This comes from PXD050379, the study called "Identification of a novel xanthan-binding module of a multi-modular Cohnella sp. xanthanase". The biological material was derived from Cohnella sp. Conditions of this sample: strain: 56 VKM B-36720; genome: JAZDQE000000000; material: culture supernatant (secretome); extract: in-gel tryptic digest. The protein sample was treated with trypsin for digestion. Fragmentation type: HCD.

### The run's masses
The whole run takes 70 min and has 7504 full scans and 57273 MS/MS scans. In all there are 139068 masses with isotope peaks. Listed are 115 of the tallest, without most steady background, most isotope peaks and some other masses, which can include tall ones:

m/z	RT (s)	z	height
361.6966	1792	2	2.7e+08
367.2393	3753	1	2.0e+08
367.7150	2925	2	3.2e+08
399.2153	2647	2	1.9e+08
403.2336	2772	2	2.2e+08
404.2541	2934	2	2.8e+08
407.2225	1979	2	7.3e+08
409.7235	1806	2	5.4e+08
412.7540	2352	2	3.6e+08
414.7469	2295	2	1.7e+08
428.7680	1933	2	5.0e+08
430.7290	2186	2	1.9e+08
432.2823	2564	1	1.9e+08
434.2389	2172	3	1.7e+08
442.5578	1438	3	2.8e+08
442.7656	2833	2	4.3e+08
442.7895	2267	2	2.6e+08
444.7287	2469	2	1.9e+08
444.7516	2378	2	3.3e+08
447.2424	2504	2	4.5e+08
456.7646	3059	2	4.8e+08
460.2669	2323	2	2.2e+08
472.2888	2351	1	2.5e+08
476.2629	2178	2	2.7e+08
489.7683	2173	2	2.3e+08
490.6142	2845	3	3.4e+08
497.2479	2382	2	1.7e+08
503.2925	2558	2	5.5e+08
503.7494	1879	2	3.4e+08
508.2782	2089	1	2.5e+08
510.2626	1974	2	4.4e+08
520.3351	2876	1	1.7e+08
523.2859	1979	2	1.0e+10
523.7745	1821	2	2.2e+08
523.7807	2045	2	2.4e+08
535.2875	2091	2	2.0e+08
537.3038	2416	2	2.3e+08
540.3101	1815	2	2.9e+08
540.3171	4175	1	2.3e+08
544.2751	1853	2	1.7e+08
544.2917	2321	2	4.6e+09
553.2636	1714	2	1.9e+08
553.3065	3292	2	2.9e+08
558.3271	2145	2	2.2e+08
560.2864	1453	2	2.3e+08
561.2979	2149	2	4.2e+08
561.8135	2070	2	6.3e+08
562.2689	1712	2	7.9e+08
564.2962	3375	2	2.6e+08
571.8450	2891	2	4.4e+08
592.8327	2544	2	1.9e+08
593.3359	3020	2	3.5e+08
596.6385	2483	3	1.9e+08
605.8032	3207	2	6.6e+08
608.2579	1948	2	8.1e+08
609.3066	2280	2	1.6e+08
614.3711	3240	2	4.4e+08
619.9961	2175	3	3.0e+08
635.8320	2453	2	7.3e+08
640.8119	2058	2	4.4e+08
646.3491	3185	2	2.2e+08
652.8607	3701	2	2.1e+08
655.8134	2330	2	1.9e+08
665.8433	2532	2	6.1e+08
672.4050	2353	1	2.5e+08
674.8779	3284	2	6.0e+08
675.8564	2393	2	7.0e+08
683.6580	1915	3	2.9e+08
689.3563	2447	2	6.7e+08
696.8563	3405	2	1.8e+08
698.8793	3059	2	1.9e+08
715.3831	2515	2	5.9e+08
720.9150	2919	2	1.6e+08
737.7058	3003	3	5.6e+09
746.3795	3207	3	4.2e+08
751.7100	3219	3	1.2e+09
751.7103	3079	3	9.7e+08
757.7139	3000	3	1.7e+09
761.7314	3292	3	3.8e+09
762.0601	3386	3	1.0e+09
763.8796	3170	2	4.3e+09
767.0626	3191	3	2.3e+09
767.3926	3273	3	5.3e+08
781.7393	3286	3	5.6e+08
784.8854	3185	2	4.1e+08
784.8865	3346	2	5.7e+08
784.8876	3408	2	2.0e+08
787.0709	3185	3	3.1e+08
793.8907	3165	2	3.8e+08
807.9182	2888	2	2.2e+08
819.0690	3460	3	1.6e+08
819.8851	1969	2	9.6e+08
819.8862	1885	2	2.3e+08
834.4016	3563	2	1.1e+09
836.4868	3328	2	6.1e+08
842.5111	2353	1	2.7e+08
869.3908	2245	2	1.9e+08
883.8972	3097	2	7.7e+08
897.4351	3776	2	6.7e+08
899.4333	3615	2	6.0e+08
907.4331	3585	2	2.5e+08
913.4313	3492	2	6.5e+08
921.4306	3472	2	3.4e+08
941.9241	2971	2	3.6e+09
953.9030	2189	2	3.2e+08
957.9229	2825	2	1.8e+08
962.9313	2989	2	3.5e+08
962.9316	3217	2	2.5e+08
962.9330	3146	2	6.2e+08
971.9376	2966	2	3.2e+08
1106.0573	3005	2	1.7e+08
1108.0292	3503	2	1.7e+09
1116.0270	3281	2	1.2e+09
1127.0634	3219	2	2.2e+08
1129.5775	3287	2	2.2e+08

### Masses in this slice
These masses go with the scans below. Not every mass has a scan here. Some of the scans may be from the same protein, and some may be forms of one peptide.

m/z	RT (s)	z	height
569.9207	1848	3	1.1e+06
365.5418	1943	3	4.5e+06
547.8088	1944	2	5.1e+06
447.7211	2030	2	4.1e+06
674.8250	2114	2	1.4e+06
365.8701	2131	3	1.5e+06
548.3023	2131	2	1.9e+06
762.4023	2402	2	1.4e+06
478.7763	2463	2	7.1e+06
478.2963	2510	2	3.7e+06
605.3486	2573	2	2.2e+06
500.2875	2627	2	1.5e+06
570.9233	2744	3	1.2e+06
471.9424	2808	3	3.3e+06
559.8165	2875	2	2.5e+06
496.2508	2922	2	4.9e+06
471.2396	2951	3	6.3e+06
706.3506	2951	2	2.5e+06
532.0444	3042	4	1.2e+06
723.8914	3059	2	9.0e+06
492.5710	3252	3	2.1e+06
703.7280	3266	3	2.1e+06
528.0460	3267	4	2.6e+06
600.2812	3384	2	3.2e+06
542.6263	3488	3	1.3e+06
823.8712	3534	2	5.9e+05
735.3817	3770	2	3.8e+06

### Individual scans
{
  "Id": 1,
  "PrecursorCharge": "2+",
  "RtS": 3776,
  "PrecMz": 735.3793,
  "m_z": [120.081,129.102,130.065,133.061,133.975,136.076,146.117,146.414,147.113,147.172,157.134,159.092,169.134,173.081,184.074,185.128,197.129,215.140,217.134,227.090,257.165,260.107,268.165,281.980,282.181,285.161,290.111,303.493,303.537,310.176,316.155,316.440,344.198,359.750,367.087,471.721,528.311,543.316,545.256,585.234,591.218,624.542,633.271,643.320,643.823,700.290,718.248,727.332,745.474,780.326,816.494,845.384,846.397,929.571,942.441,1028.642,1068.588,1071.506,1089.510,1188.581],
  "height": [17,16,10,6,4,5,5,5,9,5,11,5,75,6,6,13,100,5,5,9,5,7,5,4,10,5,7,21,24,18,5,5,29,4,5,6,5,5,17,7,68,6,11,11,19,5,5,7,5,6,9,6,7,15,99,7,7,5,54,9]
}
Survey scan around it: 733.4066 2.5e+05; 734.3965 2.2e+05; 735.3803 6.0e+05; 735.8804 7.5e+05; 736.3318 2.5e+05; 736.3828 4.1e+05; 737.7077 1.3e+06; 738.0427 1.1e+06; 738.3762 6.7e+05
Shortlist:
- LAPVFPFLC[Carbamidomethyl]DYK 0.99
Ions assigned: 147.11 y(1); 310.18 y(2); 585.23 y(4); 845.38 y(6); 942.44 y(7); 471.72 y(7) 2+; 1089.51 y(8); 545.26 y(8) 2+; 1188.58 y(9); 643.32 y(10) 2+; 185.13 b(2); 282.18 b(3); 528.31 b(5); 129.10 y(1)-H2O; 1071.51 y(8)-H2O; 157.13 a(2); 268.17 internal-APV; 344.20 internal-PVF; 633.27 internal-PFLC[Carbamidomethyl]D; 120.08 F immonium; 136.08 Y immonium

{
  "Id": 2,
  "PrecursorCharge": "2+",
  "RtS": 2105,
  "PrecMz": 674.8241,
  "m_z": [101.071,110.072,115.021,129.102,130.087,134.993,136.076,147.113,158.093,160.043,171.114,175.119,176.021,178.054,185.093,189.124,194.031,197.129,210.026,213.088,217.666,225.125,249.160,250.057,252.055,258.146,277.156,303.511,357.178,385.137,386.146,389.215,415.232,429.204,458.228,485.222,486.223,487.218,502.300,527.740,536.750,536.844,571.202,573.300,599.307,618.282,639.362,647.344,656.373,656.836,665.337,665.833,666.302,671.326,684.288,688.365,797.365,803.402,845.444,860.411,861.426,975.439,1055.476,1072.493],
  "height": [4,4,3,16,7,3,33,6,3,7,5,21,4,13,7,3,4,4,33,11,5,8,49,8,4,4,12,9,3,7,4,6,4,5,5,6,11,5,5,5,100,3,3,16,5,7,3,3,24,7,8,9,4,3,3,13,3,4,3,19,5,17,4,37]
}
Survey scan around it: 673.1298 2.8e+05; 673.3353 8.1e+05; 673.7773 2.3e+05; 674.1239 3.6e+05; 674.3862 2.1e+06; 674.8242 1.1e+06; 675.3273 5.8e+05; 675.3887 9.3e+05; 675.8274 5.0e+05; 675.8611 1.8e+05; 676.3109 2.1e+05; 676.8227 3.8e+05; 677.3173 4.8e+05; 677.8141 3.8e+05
Shortlist:
- IYPDGDGELNQK 0.99
Ions assigned: 147.11 y(1); 389.22 y(3); 502.30 y(4); 688.37 y(6); 860.41 y(8); 975.44 y(9); 1072.49 y(10); 536.75 y(10) 2+; 618.28 y(11) 2+; 277.16 b(2); 129.10 y(1)-H2O; 130.09 y(1)-NH3; 258.15 y(2)-NH3; 1055.48 y(10)-NH3; 527.74 y(10)-H2O 2+; 249.16 a(2); 185.09 internal-PD-CO; 213.09 internal-PD; 357.18 internal-ELN; 385.14 internal-PDGD; 571.20 internal-PDGDGE; 101.07 Q immonium; 136.08 Y immonium

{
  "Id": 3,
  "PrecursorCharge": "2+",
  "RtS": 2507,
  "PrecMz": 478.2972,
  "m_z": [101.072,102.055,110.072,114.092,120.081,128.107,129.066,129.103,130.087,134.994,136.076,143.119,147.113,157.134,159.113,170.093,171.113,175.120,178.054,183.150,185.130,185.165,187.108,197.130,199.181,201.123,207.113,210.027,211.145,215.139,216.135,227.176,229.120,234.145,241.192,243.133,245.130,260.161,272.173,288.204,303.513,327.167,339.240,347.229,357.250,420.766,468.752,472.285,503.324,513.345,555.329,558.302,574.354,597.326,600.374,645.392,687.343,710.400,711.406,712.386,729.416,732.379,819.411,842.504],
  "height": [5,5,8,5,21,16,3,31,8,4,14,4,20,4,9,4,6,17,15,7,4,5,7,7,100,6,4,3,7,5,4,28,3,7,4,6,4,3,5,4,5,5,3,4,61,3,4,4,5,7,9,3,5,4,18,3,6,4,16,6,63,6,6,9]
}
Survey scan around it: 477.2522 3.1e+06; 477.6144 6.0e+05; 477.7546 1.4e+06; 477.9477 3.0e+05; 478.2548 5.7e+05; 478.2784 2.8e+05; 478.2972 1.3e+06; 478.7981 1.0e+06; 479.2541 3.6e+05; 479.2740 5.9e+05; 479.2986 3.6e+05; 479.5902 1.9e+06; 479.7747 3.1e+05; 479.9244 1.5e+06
Shortlist:
- LIESGVPLK 0.95
Ions assigned: 147.11 y(1); 357.25 y(3); 513.35 y(5); 600.37 y(6); 729.42 y(7); 842.50 y(8); 227.18 b(2); 129.10 y(1)-H2O; 130.09 y(1)-NH3; 339.24 y(3)-H2O; 711.41 y(7)-H2O; 712.39 y(7)-NH3; 199.18 a(2); 183.15 internal-PL-CO; 197.13 internal-VP; 211.15 internal-PL; 215.14 internal-IE-CO; 243.13 internal-IE; 102.06 E immonium

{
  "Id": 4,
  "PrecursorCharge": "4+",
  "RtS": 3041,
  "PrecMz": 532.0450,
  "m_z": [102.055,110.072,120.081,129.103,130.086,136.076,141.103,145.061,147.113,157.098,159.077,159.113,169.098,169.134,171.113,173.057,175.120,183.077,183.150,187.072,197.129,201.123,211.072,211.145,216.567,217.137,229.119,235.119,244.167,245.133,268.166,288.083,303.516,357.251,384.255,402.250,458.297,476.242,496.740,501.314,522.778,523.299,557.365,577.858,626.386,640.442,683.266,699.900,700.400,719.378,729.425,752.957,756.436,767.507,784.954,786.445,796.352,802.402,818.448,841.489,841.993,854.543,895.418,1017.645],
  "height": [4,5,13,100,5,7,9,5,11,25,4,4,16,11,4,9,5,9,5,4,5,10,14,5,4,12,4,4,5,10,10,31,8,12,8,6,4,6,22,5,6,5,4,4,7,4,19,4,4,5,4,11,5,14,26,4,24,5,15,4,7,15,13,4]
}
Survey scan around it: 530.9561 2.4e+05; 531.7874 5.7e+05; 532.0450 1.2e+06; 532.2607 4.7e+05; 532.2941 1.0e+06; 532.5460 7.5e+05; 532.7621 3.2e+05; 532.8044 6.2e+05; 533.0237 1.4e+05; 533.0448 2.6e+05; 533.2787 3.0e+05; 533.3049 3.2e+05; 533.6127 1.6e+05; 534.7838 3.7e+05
Shortlist:
- GVDGDLGIM[Oxidation]PHHIPLVTPLK 0.99
Ions assigned: 147.11 y(1); 357.25 y(3); 458.30 y(4); 557.37 y(5); 767.51 y(7); 384.26 y(7) 2+; 1017.65 y(9); 577.86 y(10) 2+; 626.39 y(11) 2+; 699.90 y(12) 2+; 756.44 y(13) 2+; 784.95 y(14) 2+; 841.49 y(15) 2+; 157.10 b(2); 130.09 y(1)-NH3; 752.96 y(14)-CH4SO 2+; 129.10 a(2); 288.08 internal-DGD; 110.07 H immonium; 700.40 y(12) 2+ M+1; 841.99 y(15) 2+ M+1

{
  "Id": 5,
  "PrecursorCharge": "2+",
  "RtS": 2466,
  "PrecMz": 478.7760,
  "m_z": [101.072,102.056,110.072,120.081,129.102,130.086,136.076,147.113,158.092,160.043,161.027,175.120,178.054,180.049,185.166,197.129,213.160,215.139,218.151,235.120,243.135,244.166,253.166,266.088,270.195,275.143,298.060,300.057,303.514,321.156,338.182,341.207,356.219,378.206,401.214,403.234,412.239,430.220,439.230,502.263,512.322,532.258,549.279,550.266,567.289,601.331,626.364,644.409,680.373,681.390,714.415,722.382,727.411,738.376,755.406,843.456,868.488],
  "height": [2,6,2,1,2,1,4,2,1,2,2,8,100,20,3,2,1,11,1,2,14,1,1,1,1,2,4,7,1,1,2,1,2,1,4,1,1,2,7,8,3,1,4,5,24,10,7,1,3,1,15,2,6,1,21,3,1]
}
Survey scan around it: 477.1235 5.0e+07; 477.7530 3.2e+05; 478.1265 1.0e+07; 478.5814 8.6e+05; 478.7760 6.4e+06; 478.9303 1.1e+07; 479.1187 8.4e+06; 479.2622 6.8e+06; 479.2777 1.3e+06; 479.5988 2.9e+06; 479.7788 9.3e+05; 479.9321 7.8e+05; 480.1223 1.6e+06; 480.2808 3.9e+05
Shortlist:
- LEIVTPER 0.99
Ions assigned: 175.12 y(1); 401.21 y(3); 502.26 y(4); 601.33 y(5); 714.42 y(6); 843.46 y(7); 243.14 b(2); 356.22 b(3); 158.09 y(1)-NH3; 215.14 a(2); 102.06 E immonium

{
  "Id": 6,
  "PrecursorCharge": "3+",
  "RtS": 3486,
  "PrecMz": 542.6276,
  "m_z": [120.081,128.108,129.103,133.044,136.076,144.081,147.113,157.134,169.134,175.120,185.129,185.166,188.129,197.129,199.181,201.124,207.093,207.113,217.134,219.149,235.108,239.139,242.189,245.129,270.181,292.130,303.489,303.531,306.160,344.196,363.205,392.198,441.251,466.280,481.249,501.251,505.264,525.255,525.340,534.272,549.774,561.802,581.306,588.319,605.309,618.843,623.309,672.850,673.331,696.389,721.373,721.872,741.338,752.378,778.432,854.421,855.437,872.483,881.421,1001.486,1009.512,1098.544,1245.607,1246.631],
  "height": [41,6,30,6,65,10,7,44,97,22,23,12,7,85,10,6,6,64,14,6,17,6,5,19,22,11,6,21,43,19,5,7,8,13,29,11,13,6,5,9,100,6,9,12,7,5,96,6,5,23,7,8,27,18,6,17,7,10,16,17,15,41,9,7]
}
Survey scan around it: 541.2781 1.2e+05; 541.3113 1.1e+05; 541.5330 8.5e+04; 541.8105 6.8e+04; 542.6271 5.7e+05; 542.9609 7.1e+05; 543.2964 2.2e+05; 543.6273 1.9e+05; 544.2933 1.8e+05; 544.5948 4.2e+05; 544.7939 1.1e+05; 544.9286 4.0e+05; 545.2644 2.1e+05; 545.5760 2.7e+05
Against scan 1, the neutral mass is about 156.12 Da heavier. Shared peaks include scan 1's b(2). Moved by the same mass, divided by the ion's charge: that scan's y(4) to 741.34 (y(5) here), y(6) to 1001.49 (y(7) here), y(7) to 1098.54 (y(8) here), y(7) 2+ to 549.77 (y(8) 2+ here), y(8) to 1245.61 (y(9) here).
Shortlist:
- LAPVFPFLC[Carbamidomethyl]DYKR 0.90
Ions assigned: 175.12 y(1); 466.28 y(3); 581.31 y(4); 741.34 y(5); 854.42 y(6); 1001.49 y(7); 501.25 y(7) 2+; 1098.54 y(8); 549.77 y(8) 2+; 1245.61 y(9); 623.31 y(9) 2+; 672.85 y(10) 2+; 721.37 y(11) 2+; 481.25 y(11) 3+; 185.13 b(2); 157.13 a(2); 169.13 internal-PV-CO; 197.13 internal-PV; 217.13 internal-FP-CO; 245.13 internal-FP; 344.20 internal-PVF; 392.20 internal-FPF; 441.25 internal-PVFP; 588.32 internal-PVFPF; 120.08 F immonium; 133.04 C(cam) immonium; 136.08 Y immonium; 721.87 y(11) 2+ M+1

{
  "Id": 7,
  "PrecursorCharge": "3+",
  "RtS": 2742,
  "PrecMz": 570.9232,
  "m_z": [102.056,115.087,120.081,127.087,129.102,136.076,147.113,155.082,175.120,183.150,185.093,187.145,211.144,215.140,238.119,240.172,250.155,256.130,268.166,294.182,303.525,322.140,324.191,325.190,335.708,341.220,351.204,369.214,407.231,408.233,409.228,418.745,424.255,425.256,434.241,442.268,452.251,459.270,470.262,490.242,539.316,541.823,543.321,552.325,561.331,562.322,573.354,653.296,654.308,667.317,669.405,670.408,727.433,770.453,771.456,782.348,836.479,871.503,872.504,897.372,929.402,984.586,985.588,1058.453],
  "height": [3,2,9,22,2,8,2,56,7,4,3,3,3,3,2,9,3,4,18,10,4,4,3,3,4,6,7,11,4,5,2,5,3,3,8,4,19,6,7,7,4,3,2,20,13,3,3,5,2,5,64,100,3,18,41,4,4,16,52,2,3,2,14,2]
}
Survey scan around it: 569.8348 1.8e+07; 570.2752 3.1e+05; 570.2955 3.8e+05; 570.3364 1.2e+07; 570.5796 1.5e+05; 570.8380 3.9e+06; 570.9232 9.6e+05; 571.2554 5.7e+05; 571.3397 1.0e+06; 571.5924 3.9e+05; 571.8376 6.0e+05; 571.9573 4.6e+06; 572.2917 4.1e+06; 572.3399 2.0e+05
Shortlist:
- NPRP[Oxidation]ADFDEYWER 0.20
- NP[Oxidation]RPADFDEYWER 0.20
The site of the modification is ambiguous.
Ions assigned (top candidate): 175.12 y(1); 490.24 y(3); 653.30 y(4); 782.35 y(5); 897.37 y(6); 667.32 b(6); 929.40 b(8); 1058.45 b(9); 102.06 E immonium; 120.08 F immonium; 136.08 Y immonium

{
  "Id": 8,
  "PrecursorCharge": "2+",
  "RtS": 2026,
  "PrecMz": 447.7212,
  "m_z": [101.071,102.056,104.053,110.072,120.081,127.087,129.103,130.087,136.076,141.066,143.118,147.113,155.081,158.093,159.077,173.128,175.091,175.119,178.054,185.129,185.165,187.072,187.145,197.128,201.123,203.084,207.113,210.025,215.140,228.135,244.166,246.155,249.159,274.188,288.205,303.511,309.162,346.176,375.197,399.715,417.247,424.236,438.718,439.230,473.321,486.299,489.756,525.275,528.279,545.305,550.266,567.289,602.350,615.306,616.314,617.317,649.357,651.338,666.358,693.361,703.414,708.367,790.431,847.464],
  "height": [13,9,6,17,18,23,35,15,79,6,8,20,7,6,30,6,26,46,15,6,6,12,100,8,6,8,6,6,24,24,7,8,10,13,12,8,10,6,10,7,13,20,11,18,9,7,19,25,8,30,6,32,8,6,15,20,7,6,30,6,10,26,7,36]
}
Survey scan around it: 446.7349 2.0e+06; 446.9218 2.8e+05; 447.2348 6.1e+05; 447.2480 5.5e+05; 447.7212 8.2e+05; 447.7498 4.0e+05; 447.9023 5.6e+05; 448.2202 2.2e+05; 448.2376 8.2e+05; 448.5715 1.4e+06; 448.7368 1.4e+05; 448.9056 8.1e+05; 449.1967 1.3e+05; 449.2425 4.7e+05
Shortlist:
- DAYQELR 0.80
Ions assigned: 175.12 y(1); 288.21 y(2); 417.25 y(3); 545.31 y(4); 708.37 y(5); 187.07 b(2); 158.09 y(1)-NH3; 528.28 y(4)-NH3; 346.18 y(5)-NH3 2+; 159.08 a(2); 438.72 p-H2O 2+; 101.07 Q immonium; 102.06 E immonium; 136.08 Y immonium

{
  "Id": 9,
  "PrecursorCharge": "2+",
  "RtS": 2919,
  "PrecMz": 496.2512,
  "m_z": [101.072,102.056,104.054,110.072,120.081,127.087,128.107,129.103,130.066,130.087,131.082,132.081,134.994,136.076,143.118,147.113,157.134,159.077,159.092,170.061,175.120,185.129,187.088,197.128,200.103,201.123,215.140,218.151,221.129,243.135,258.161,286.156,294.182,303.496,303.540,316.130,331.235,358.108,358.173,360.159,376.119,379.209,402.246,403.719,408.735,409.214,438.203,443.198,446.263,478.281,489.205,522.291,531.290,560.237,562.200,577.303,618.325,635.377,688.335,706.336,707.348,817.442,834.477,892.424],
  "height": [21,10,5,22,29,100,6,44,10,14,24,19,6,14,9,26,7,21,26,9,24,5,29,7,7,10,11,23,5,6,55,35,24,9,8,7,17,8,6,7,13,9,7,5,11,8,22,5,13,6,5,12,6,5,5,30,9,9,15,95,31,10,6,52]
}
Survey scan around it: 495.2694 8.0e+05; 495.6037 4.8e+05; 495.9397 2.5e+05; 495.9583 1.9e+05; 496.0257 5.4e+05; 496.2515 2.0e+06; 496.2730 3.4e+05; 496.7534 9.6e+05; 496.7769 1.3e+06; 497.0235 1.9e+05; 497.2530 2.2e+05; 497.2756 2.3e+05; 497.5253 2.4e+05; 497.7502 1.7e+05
Shortlist:
- VWEMDLAK 0.99
Ions assigned: 147.11 y(1); 218.15 y(2); 331.24 y(3); 446.26 y(4); 577.30 y(5); 892.42 y(7); 286.16 b(2); 129.10 y(1)-H2O; 130.09 y(1)-NH3; 201.12 y(2)-NH3; 688.34 y(6)-H2O; 438.20 y(7)-NH3 2+; 258.16 a(2); 358.11 internal-EMD-H2O; 360.16 internal-MDL; 376.12 internal-EMD; 489.21 internal-EMDL; 562.20 internal-WEMD; 102.06 E immonium; 104.05 M immonium; 159.09 W immonium

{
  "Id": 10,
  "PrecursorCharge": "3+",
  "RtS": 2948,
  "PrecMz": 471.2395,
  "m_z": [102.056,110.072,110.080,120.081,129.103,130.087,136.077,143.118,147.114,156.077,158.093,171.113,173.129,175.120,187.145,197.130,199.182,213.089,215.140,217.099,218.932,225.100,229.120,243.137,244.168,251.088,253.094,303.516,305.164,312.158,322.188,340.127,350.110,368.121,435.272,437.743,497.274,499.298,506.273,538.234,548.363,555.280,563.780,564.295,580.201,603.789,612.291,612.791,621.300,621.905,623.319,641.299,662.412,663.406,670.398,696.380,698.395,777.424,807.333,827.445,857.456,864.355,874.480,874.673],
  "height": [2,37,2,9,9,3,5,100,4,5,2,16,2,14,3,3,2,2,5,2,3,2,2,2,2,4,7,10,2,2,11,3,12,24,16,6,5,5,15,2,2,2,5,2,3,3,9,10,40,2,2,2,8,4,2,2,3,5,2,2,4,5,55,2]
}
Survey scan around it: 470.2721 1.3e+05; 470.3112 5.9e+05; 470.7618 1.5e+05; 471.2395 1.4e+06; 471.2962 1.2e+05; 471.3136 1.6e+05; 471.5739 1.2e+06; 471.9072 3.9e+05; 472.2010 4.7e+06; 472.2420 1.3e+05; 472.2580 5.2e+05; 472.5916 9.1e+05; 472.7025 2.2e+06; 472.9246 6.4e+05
Shortlist:
- GLDDHPDNLLFR 0.99
Ions assigned: 175.12 y(1); 322.19 y(2); 435.27 y(3); 548.36 y(4); 777.42 y(6); 874.48 y(7); 437.74 y(7) 2+; 506.27 y(8) 2+; 563.78 y(9) 2+; 621.30 y(10) 2+; 171.11 b(2); 864.36 b(8); 158.09 y(1)-NH3; 305.16 y(2)-NH3; 857.46 y(7)-NH3; 497.27 y(8)-H2O 2+; 555.28 y(9)-NH3 2+; 612.29 y(10)-H2O 2+; 612.79 y(10)-NH3 2+; 143.12 a(2); 213.09 internal-PD; 225.10 internal-DH-CO; 229.12 internal-LD; 253.09 internal-DH; 368.12 internal-DDH; 110.07 H immonium; 120.08 F immonium

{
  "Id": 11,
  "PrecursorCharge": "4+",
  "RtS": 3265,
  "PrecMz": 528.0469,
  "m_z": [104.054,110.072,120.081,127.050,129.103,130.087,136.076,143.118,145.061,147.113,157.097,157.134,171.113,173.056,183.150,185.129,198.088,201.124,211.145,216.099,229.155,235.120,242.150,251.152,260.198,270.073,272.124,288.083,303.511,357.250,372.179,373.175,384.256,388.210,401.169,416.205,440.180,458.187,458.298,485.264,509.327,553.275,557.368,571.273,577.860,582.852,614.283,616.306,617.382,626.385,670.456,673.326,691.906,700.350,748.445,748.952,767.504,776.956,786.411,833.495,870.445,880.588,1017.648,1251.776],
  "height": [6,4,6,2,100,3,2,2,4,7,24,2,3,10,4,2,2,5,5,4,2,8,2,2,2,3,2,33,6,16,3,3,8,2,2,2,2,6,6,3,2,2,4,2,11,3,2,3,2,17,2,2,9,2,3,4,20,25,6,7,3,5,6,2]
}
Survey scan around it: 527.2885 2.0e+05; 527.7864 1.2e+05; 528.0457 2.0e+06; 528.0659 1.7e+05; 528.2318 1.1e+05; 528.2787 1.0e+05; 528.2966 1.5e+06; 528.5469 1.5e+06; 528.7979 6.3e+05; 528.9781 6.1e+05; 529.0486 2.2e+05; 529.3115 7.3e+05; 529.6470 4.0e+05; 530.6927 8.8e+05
Against scan 4, the neutral mass is about 15.99 Da lighter. Shared peaks include scan 4's y(3), y(4), y(5), y(7), y(7) 2+, y(9), y(10) 2+ and y(11) 2+. Moved by the same mass, divided by the ion's charge: scan 4's y(12) 2+ to 691.91, y(13) 2+ to 748.45, y(14) 2+ to 776.96, y(15) 2+ to 833.50.
Shortlist:
- GVDGDLGIMPHHIPLVTPLK 0.99
Ions assigned: 147.11 y(1); 260.20 y(2); 357.25 y(3); 458.30 y(4); 557.37 y(5); 670.46 y(6); 767.50 y(7); 384.26 y(7) 2+; 880.59 y(8); 1017.65 y(9); 509.33 y(9) 2+; 577.86 y(10) 2+; 626.39 y(11) 2+; 691.91 y(12) 2+; 748.45 y(13) 2+; 776.96 y(14) 2+; 833.50 y(15) 2+; 157.10 b(2); 272.12 b(3); 614.28 b(7); 130.09 y(1)-NH3; 617.38 y(11)-H2O 2+; 129.10 a(2); 143.12 internal-LG-CO; 145.06 internal-DG-CO; 171.11 internal-LG; 173.06 internal-DG; 183.15 internal-IP-CO; 201.12 internal-VT; 211.15 internal-IP; 235.12 internal-PH; 251.15 internal-HI; 288.08 internal-DGD; 372.18 internal-PHH; 388.21 internal-HHI; 401.17 internal-DGDL; 485.26 internal-PHHI; 104.05 M immonium; 110.07 H immonium; 748.95 y(13) 2+ M+1

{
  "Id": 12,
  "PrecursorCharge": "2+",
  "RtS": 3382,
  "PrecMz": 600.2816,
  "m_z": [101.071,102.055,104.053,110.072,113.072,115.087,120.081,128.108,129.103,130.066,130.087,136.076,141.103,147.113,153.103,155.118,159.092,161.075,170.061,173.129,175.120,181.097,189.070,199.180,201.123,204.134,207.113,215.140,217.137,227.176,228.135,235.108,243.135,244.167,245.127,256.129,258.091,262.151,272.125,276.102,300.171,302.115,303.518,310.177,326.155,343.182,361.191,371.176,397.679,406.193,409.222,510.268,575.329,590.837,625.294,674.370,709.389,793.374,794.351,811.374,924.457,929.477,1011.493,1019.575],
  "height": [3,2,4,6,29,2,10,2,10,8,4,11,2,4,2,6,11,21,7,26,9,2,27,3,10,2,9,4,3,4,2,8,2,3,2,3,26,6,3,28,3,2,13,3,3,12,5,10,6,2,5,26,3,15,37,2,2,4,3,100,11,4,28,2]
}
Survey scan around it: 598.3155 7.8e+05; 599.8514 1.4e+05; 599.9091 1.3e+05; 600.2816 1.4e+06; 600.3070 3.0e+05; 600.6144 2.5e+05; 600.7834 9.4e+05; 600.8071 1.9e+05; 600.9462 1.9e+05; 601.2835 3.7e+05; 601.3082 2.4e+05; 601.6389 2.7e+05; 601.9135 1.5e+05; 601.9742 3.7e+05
Shortlist:
- GMSIWDTFSR 0.99
Ions assigned: 175.12 y(1); 262.15 y(2); 409.22 y(3); 510.27 y(4); 625.29 y(5); 811.37 y(6); 406.19 y(6) 2+; 924.46 y(7); 1011.49 y(8); 189.07 b(2); 276.10 b(3); 245.13 y(2)-NH3; 794.35 y(6)-NH3; 397.68 y(6)-NH3 2+; 258.09 b(3)-H2O; 371.18 b(4)-H2O; 161.08 a(2); 173.13 internal-SI-CO; 201.12 internal-SI; 207.11 internal-FS-CO; 235.11 internal-FS; 300.17 internal-IW; 302.12 internal-WD; 104.05 M immonium; 120.08 F immonium; 159.09 W immonium

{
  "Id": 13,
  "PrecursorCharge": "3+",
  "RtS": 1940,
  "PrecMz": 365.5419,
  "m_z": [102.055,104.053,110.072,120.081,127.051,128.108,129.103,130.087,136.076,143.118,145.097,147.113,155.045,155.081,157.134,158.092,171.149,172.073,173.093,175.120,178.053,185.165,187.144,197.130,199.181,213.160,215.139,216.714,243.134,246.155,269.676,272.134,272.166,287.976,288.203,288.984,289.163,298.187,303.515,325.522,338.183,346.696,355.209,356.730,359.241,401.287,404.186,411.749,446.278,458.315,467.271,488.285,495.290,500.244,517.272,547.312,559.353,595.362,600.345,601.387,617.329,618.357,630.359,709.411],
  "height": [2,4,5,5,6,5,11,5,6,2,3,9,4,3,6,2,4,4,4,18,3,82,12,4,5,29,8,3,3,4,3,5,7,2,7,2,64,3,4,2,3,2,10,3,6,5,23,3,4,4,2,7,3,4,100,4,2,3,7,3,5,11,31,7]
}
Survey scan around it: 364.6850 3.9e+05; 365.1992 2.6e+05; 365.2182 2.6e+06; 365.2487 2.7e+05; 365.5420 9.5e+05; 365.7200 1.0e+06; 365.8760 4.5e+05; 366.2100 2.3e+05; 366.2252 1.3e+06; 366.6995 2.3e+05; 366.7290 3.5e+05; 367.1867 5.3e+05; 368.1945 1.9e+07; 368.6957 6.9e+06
Shortlist:
- GNTLNGHIIR 0.90
Ions assigned: 175.12 y(1); 288.20 y(2); 401.29 y(3); 269.68 y(4) 2+; 595.36 y(5); 298.19 y(5) 2+; 709.41 y(6); 355.21 y(6) 2+; 411.75 y(7) 2+; 172.07 b(2); 500.24 b(5); 158.09 y(1)-NH3; 346.70 y(6)-NH3 2+; 155.05 b(2)-NH3; 110.07 H immonium

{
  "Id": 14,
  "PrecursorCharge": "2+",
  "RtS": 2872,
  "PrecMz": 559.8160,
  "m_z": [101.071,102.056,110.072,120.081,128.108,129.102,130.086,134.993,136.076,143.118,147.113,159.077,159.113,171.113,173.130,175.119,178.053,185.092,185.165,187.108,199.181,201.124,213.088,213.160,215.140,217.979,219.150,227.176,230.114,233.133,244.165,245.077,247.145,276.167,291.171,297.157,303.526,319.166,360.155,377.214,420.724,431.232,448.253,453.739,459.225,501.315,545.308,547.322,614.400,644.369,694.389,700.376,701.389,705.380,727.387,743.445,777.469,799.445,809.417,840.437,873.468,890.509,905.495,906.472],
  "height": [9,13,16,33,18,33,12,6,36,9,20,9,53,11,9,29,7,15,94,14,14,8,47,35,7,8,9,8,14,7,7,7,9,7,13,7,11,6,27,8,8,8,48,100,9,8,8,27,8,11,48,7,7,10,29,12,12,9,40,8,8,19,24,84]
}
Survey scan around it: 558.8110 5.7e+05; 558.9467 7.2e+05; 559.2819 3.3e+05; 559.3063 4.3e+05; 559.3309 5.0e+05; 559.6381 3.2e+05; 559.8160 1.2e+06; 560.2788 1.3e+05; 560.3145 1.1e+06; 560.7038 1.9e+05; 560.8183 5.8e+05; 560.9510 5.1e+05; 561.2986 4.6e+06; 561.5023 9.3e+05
Shortlist:
- LVPDFVATTR 0.99
Ions assigned: 175.12 y(1); 276.17 y(2); 377.21 y(3); 448.25 y(4); 547.32 y(5); 694.39 y(6); 809.42 y(7); 906.47 y(8); 453.74 y(8) 2+; 213.16 b(2); 185.17 a(2); 143.12 internal-VA-CO; 171.11 internal-VA; 185.09 internal-PD-CO; 213.09 internal-PD; 219.15 internal-FV-CO; 247.15 internal-FV; 360.16 internal-PDF; 459.23 internal-VPDF; 120.08 F immonium

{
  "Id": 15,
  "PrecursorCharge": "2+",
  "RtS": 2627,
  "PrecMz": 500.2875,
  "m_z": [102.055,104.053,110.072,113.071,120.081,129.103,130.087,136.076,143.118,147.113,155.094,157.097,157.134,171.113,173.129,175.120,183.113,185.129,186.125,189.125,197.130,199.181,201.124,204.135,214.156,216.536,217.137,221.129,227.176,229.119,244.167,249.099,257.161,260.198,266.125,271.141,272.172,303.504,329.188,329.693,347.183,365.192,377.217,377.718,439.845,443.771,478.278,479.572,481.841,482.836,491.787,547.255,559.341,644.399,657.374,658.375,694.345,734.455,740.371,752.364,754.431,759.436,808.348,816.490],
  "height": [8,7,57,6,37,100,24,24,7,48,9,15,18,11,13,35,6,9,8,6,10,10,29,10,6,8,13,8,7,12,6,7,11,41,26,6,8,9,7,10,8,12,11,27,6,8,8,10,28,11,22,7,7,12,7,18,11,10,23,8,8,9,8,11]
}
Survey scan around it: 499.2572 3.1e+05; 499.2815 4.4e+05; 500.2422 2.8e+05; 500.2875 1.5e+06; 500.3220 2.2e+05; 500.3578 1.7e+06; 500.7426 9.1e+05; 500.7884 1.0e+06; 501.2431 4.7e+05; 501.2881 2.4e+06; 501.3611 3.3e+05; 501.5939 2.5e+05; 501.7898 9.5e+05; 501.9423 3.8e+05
Shortlist:
- HQVIFDLK 0.99
Ions assigned: 147.11 y(1); 260.20 y(2); 266.13 b(2); 365.19 b(3); 478.28 b(4); 740.37 b(6); 129.10 y(1)-H2O; 130.09 y(1)-NH3; 249.10 b(2)-NH3; 347.18 b(3)-H2O; 110.07 H immonium; 120.08 F immonium

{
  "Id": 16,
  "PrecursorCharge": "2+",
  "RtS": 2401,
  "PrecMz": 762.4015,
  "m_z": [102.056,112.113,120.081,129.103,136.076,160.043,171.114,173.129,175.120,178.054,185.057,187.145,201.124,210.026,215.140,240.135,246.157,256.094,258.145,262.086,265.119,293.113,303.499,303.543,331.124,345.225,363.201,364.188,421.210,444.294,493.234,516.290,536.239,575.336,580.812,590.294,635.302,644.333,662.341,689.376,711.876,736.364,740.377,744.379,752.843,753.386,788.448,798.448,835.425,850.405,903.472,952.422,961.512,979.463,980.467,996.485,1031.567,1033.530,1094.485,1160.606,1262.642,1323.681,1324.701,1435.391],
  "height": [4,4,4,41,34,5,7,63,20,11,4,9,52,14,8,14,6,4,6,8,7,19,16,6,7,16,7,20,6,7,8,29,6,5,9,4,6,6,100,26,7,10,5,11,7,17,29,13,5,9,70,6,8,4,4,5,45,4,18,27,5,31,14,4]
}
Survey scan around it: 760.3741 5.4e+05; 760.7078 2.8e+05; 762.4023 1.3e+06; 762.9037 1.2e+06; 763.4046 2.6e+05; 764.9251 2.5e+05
Shortlist: none found

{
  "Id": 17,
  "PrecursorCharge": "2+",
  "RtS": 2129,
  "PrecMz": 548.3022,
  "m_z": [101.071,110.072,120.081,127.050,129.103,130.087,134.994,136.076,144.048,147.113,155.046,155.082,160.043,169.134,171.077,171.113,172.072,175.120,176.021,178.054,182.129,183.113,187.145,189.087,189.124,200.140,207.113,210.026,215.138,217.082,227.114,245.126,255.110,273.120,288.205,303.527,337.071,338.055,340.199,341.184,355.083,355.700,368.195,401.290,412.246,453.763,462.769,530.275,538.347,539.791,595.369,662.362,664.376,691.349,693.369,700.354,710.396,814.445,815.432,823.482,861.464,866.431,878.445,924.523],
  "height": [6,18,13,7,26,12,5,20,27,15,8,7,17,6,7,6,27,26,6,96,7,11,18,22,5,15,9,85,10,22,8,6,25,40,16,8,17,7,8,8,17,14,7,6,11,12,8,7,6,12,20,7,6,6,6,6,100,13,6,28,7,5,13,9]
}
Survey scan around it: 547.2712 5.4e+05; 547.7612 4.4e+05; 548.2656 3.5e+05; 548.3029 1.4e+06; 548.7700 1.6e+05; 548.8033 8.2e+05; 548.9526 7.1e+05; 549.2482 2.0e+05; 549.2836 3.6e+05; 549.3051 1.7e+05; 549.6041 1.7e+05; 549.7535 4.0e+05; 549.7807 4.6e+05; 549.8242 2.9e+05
Compared with scan 13, this peptide measures about 0.99 Da heavier. The peaks in common include scan 13's b(2), y(1), y(2), y(3) and y(5). Moved by the same mass, divided by the ion's charge: scan 13's y(6) to 710.40, y(6) 2+ to 355.70, y(7) 2+ to 412.25.
Shortlist:
- GNTLN[Deamidated]GHIIR 0.99
Ions assigned: 175.12 y(1); 288.21 y(2); 401.29 y(3); 538.35 y(4); 595.37 y(5); 710.40 y(6); 355.70 y(6) 2+; 823.48 y(7); 412.25 y(7) 2+; 924.52 y(8); 462.77 y(8) 2+; 172.07 b(2); 273.12 b(3); 693.37 y(6)-NH3; 453.76 y(8)-H2O 2+; 155.05 b(2)-NH3; 255.11 b(3)-H2O; 368.20 b(4)-H2O; 245.13 a(3); 539.79 p-NH3 2+; 110.07 H immonium

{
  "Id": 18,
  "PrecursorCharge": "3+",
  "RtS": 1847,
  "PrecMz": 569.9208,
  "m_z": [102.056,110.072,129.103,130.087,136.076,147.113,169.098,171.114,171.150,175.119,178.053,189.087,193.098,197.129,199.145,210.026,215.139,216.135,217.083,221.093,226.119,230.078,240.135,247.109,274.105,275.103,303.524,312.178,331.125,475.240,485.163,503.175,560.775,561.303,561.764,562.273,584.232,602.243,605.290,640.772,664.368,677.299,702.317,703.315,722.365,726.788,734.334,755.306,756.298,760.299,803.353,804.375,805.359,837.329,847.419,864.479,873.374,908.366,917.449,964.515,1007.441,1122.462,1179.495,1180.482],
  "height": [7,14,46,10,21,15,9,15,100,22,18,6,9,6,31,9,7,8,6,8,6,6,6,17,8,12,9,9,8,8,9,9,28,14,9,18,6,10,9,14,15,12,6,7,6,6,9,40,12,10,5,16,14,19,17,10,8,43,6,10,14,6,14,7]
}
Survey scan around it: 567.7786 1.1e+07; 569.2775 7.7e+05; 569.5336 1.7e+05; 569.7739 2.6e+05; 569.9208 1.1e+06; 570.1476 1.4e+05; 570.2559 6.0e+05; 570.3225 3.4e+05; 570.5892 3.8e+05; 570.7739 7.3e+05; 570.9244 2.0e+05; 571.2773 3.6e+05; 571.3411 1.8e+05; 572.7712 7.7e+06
Shortlist:
- VVNGDTGDVACDSYHR 0.90
Ions assigned: 175.12 y(1); 312.18 y(2); 475.24 y(3); 562.27 y(4); 677.30 y(5); 1122.46 y(10); 755.31 y(14) 2+; 199.15 b(2); 171.15 a(2); 274.11 internal-GDT; 331.13 internal-GDTG; 110.07 H immonium; 136.08 Y immonium

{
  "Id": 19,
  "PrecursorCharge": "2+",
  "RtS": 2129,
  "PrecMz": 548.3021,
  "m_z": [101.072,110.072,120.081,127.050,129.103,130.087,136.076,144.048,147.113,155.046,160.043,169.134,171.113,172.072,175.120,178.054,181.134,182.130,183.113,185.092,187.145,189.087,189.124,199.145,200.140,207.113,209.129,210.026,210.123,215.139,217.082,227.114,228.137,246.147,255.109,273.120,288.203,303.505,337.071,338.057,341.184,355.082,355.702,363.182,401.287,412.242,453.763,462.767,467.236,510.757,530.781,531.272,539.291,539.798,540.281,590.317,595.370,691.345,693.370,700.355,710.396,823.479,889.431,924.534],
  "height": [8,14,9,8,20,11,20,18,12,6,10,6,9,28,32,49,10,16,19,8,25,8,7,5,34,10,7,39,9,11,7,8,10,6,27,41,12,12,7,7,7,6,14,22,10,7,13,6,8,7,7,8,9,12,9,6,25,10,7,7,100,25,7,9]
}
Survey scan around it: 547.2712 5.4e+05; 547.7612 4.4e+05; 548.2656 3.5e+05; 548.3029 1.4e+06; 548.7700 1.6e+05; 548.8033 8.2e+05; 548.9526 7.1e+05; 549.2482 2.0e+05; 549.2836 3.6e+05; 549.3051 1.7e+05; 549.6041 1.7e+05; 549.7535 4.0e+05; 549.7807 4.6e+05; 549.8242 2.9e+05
Same precursor as scan 17 and at about the same time. The peaks in common include scan 17's y(3), y(5), y(6), y(6) 2+, y(7), y(7) 2+, y(8) and y(8) 2+.
Shortlist:
- GNTLN[Deamidated]GHIIR 0.99
Ions assigned: 175.12 y(1); 288.20 y(2); 401.29 y(3); 595.37 y(5); 710.40 y(6); 355.70 y(6) 2+; 823.48 y(7); 412.24 y(7) 2+; 924.53 y(8); 462.77 y(8) 2+; 172.07 b(2); 273.12 b(3); 693.37 y(6)-NH3; 453.76 y(8)-H2O 2+; 155.05 b(2)-NH3; 255.11 b(3)-H2O; 539.29 p-H2O 2+; 187.15 internal-TL-CO; 215.14 internal-TL; 110.07 H immonium

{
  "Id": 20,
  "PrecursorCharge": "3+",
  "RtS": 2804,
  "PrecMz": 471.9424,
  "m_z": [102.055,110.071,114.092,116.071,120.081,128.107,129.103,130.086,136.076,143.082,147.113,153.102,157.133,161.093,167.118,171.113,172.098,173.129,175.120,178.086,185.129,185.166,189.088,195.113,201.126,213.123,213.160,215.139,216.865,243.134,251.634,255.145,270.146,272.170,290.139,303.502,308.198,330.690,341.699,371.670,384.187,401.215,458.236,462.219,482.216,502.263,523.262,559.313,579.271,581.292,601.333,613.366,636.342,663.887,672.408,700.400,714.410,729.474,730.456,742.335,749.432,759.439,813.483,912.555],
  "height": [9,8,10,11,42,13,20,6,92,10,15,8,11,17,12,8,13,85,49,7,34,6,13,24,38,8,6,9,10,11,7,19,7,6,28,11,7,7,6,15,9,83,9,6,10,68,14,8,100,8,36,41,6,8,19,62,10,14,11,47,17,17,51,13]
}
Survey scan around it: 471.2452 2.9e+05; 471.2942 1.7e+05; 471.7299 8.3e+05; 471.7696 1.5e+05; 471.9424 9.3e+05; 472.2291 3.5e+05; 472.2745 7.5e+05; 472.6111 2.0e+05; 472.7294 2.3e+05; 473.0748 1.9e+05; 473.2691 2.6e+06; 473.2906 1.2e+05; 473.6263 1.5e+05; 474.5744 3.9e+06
Against scan 5, the neutral mass is about 457.27 Da heavier. The peaks in common include that scan's y(1), y(3), y(4), y(5) and y(6). Moved by the same mass: scan 5's b(2) to 700.40 (b(6) here), b(3) to 813.48 (b(7) here).
Shortlist:
- STLRLEIVTPER 0.99
Ions assigned: 175.12 y(1); 401.22 y(3); 502.26 y(4); 251.63 y(4) 2+; 601.33 y(5); 714.41 y(6); 613.37 y(10) 2+; 663.89 y(11) 2+; 189.09 b(2); 700.40 b(6); 813.48 b(7); 912.56 b(8); 384.19 y(3)-NH3; 341.70 b(6)-H2O 2+; 161.09 a(2); 672.41 a(6); 102.06 E immonium

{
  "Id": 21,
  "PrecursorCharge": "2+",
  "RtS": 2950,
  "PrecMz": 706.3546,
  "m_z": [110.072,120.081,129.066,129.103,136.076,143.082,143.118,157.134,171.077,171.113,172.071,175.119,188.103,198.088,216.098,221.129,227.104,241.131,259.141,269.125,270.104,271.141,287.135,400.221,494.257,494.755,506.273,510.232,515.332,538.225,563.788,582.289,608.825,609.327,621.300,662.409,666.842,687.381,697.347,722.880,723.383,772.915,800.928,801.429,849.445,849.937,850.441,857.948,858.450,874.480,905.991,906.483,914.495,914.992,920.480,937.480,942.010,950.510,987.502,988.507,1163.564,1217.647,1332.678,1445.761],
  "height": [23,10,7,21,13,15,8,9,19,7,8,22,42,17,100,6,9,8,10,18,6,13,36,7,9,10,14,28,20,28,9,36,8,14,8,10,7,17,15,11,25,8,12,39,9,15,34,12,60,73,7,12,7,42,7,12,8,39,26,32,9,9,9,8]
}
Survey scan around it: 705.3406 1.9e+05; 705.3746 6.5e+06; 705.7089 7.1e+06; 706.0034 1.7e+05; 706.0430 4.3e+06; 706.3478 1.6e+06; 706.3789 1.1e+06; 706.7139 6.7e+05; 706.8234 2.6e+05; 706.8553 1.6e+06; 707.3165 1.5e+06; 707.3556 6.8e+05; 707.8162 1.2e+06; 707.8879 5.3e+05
Same neutral mass as scan 10, at another charge and at about the same time. Shared peaks include that scan's b(2), y(1), y(7), y(8) 2+, y(9) 2+ and y(10) 2+.
Shortlist:
- GLDDHPDNLLFR 0.99
Ions assigned: 175.12 y(1); 874.48 y(7); 506.27 y(8) 2+; 563.79 y(9) 2+; 621.30 y(10) 2+; 171.11 b(2); 538.23 b(5); 143.12 a(2); 510.23 a(5); 697.35 p-H2O 2+; 110.07 H immonium; 120.08 F immonium
Probably co-isolated: NTALNGVLDTKHYGDILNR/3 at m/z 705.38, with 216.10 b(2); 287.14 b(3); 400.22 b(4); 515.33 y(4); 687.38 y(6); 850.44 y(7); 987.50 y(8)

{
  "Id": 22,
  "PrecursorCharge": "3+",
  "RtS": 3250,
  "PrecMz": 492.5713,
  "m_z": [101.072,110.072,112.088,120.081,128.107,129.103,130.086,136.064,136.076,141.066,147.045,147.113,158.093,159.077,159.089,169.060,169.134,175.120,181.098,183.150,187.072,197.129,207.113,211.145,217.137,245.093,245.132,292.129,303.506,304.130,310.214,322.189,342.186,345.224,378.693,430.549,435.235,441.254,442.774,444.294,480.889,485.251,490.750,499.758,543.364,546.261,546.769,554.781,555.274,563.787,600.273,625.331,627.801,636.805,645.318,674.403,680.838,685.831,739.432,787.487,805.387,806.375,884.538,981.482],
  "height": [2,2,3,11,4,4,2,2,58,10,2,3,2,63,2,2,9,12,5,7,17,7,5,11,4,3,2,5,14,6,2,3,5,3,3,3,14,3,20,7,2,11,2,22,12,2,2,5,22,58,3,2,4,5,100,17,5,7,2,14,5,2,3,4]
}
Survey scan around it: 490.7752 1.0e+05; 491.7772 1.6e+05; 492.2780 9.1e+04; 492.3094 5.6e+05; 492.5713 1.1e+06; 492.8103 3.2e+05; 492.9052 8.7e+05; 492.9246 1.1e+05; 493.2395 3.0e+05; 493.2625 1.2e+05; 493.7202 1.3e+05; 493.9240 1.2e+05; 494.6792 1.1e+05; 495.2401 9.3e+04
Shortlist:
- DAYQELRDYFR 0.99
Ions assigned: 175.12 y(1); 322.19 y(2); 485.25 y(3); 600.27 y(4); 378.69 y(5) 2+; 435.24 y(6) 2+; 499.76 y(7) 2+; 563.79 y(8) 2+; 645.32 y(9) 2+; 430.55 y(9) 3+; 680.84 y(10) 2+; 187.07 b(2); 158.09 y(1)-NH3; 292.13 y(4)-NH3 2+; 981.48 y(7)-NH3; 490.75 y(7)-H2O 2+; 554.78 y(8)-H2O 2+; 555.27 y(8)-NH3 2+; 636.81 y(9)-NH3 2+; 169.06 b(2)-H2O; 159.08 a(2); 101.07 Q immonium; 112.09 R-NH3 immonium; 120.08 F immonium; 136.08 Y immonium

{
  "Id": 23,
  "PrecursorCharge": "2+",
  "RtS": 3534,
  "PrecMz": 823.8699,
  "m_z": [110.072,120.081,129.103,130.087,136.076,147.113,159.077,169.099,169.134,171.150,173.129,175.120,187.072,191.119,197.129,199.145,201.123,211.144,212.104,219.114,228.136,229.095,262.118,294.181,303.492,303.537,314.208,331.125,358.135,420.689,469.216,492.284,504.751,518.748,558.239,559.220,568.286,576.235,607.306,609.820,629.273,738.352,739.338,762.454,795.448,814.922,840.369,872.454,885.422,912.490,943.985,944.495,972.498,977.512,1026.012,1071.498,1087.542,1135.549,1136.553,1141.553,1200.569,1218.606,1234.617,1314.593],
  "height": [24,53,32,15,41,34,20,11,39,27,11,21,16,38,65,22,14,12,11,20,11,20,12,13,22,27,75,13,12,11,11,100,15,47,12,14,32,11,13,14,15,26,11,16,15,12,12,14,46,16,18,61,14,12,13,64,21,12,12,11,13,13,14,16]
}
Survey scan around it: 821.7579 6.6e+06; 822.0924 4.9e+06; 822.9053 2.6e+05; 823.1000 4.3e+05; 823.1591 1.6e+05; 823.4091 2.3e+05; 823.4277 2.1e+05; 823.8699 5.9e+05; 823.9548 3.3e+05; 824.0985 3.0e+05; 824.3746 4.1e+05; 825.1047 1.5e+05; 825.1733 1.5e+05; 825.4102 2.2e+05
Shortlist:
- AFNNEWFMDPTFK 0.99
Ions assigned: 147.11 y(1); 294.18 y(2); 492.28 y(4); 607.31 y(5); 738.35 y(6); 885.42 y(7); 1071.50 y(8); 1314.59 y(10); 219.11 b(2); 576.24 b(5); 129.10 y(1)-H2O; 130.09 y(1)-NH3; 558.24 b(5)-H2O; 559.22 b(5)-NH3; 191.12 a(2); 358.14 internal-NNE; 120.08 F immonium

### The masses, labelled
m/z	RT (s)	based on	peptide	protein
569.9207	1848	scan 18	VVNGDTGDVACDSYHR	Beta-glucosidase (A0ABT6TK43)
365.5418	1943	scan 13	GNTLNGHIIR	Alpha/beta fold hydrolase (A0ABT6TBJ5)
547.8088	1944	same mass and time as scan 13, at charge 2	GNTLNGHIIR	Alpha/beta fold hydrolase (A0ABT6TBJ5)
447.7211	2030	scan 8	DAYQELR (uncertain)	Alpha/beta fold hydrolase (A0ABT6TBJ5), if the peptide is right
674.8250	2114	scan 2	IYPDGDGELNQK	Beta-glucosidase (A0ABT6TK43)
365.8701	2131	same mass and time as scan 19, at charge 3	GNTLN[Deamidated]GHIIR	Alpha/beta fold hydrolase (A0ABT6TBJ5)
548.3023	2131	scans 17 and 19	GNTLN[Deamidated]GHIIR	Alpha/beta fold hydrolase (A0ABT6TBJ5)
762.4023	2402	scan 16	no label	-
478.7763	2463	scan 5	LEIVTPER	atpC
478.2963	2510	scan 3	LIESGVPLK	Beta-glucosidase (A0ABT6TK43)
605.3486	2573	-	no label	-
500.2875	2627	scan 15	HQVIFDLK	Dabb family protein (A0ABT6TL76)
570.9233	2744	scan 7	NPRP[Oxidation]ADFDEYWER (only a guess)	Alpha/beta fold hydrolase (A0ABT6TBJ5), if the peptide is right
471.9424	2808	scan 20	STLRLEIVTPER	atpC
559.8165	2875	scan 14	LVPDFVATTR	Nucleoside-diphosphate-sugar epimerase (A0A3D9IMM2)
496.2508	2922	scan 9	VWEMDLAK	Alpha/beta fold hydrolase (A0ABT6TBJ5)
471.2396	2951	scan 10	GLDDHPDNLLFR	Alpha/beta fold hydrolase (A0ABT6TBJ5)
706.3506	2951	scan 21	GLDDHPDNLLFR	Alpha/beta fold hydrolase (A0ABT6TBJ5)
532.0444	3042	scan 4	GVDGDLGIM[Oxidation]PHHIPLVTPLK	atpC
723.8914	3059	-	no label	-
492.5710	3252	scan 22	DAYQELRDYFR	Alpha/beta fold hydrolase (A0ABT6TBJ5)
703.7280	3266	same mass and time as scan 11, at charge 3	GVDGDLGIMPHHIPLVTPLK	atpC
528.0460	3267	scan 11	GVDGDLGIMPHHIPLVTPLK	atpC
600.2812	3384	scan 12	GMSIWDTFSR	Beta-glucosidase (A0ABT6TK43)
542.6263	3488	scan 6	LAPVFPFLC[Carbamidomethyl]DYKR	Alpha/beta fold hydrolase (A0ABT6TBJ5)
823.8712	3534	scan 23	AFNNEWFMDPTFK	a variant or close relative of Beta-glucosidase (A0ABT6TK43)
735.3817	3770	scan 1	LAPVFPFLC[Carbamidomethyl]DYK	Alpha/beta fold hydrolase (A0ABT6TBJ5)

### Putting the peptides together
- Scans 1, 6, 9, 10, 13, 17, 19, 21 and 22: 6 peptides of Alpha/beta fold hydrolase (KB449_04510, A0ABT6TBJ5, Cohnella hashimotonis). These scans cover residues 132-153 and 202-233 of its 319 residues. Scans 7 and 8 may belong here too.
- Scans 2, 3, 12, 18 and 23: 5 peptides of Beta-glucosidase (KB449_19710, A0ABT6TK43, Cohnella hashimotonis) or of its close relatives.
- Scans 4, 5, 11 and 20: 3 peptides of ATP synthase epsilon chain (atpC, A0ABT6TTS1, Cohnella hashimotonis). These scans cover residues 2-13 and 27-46 of its 133 residues.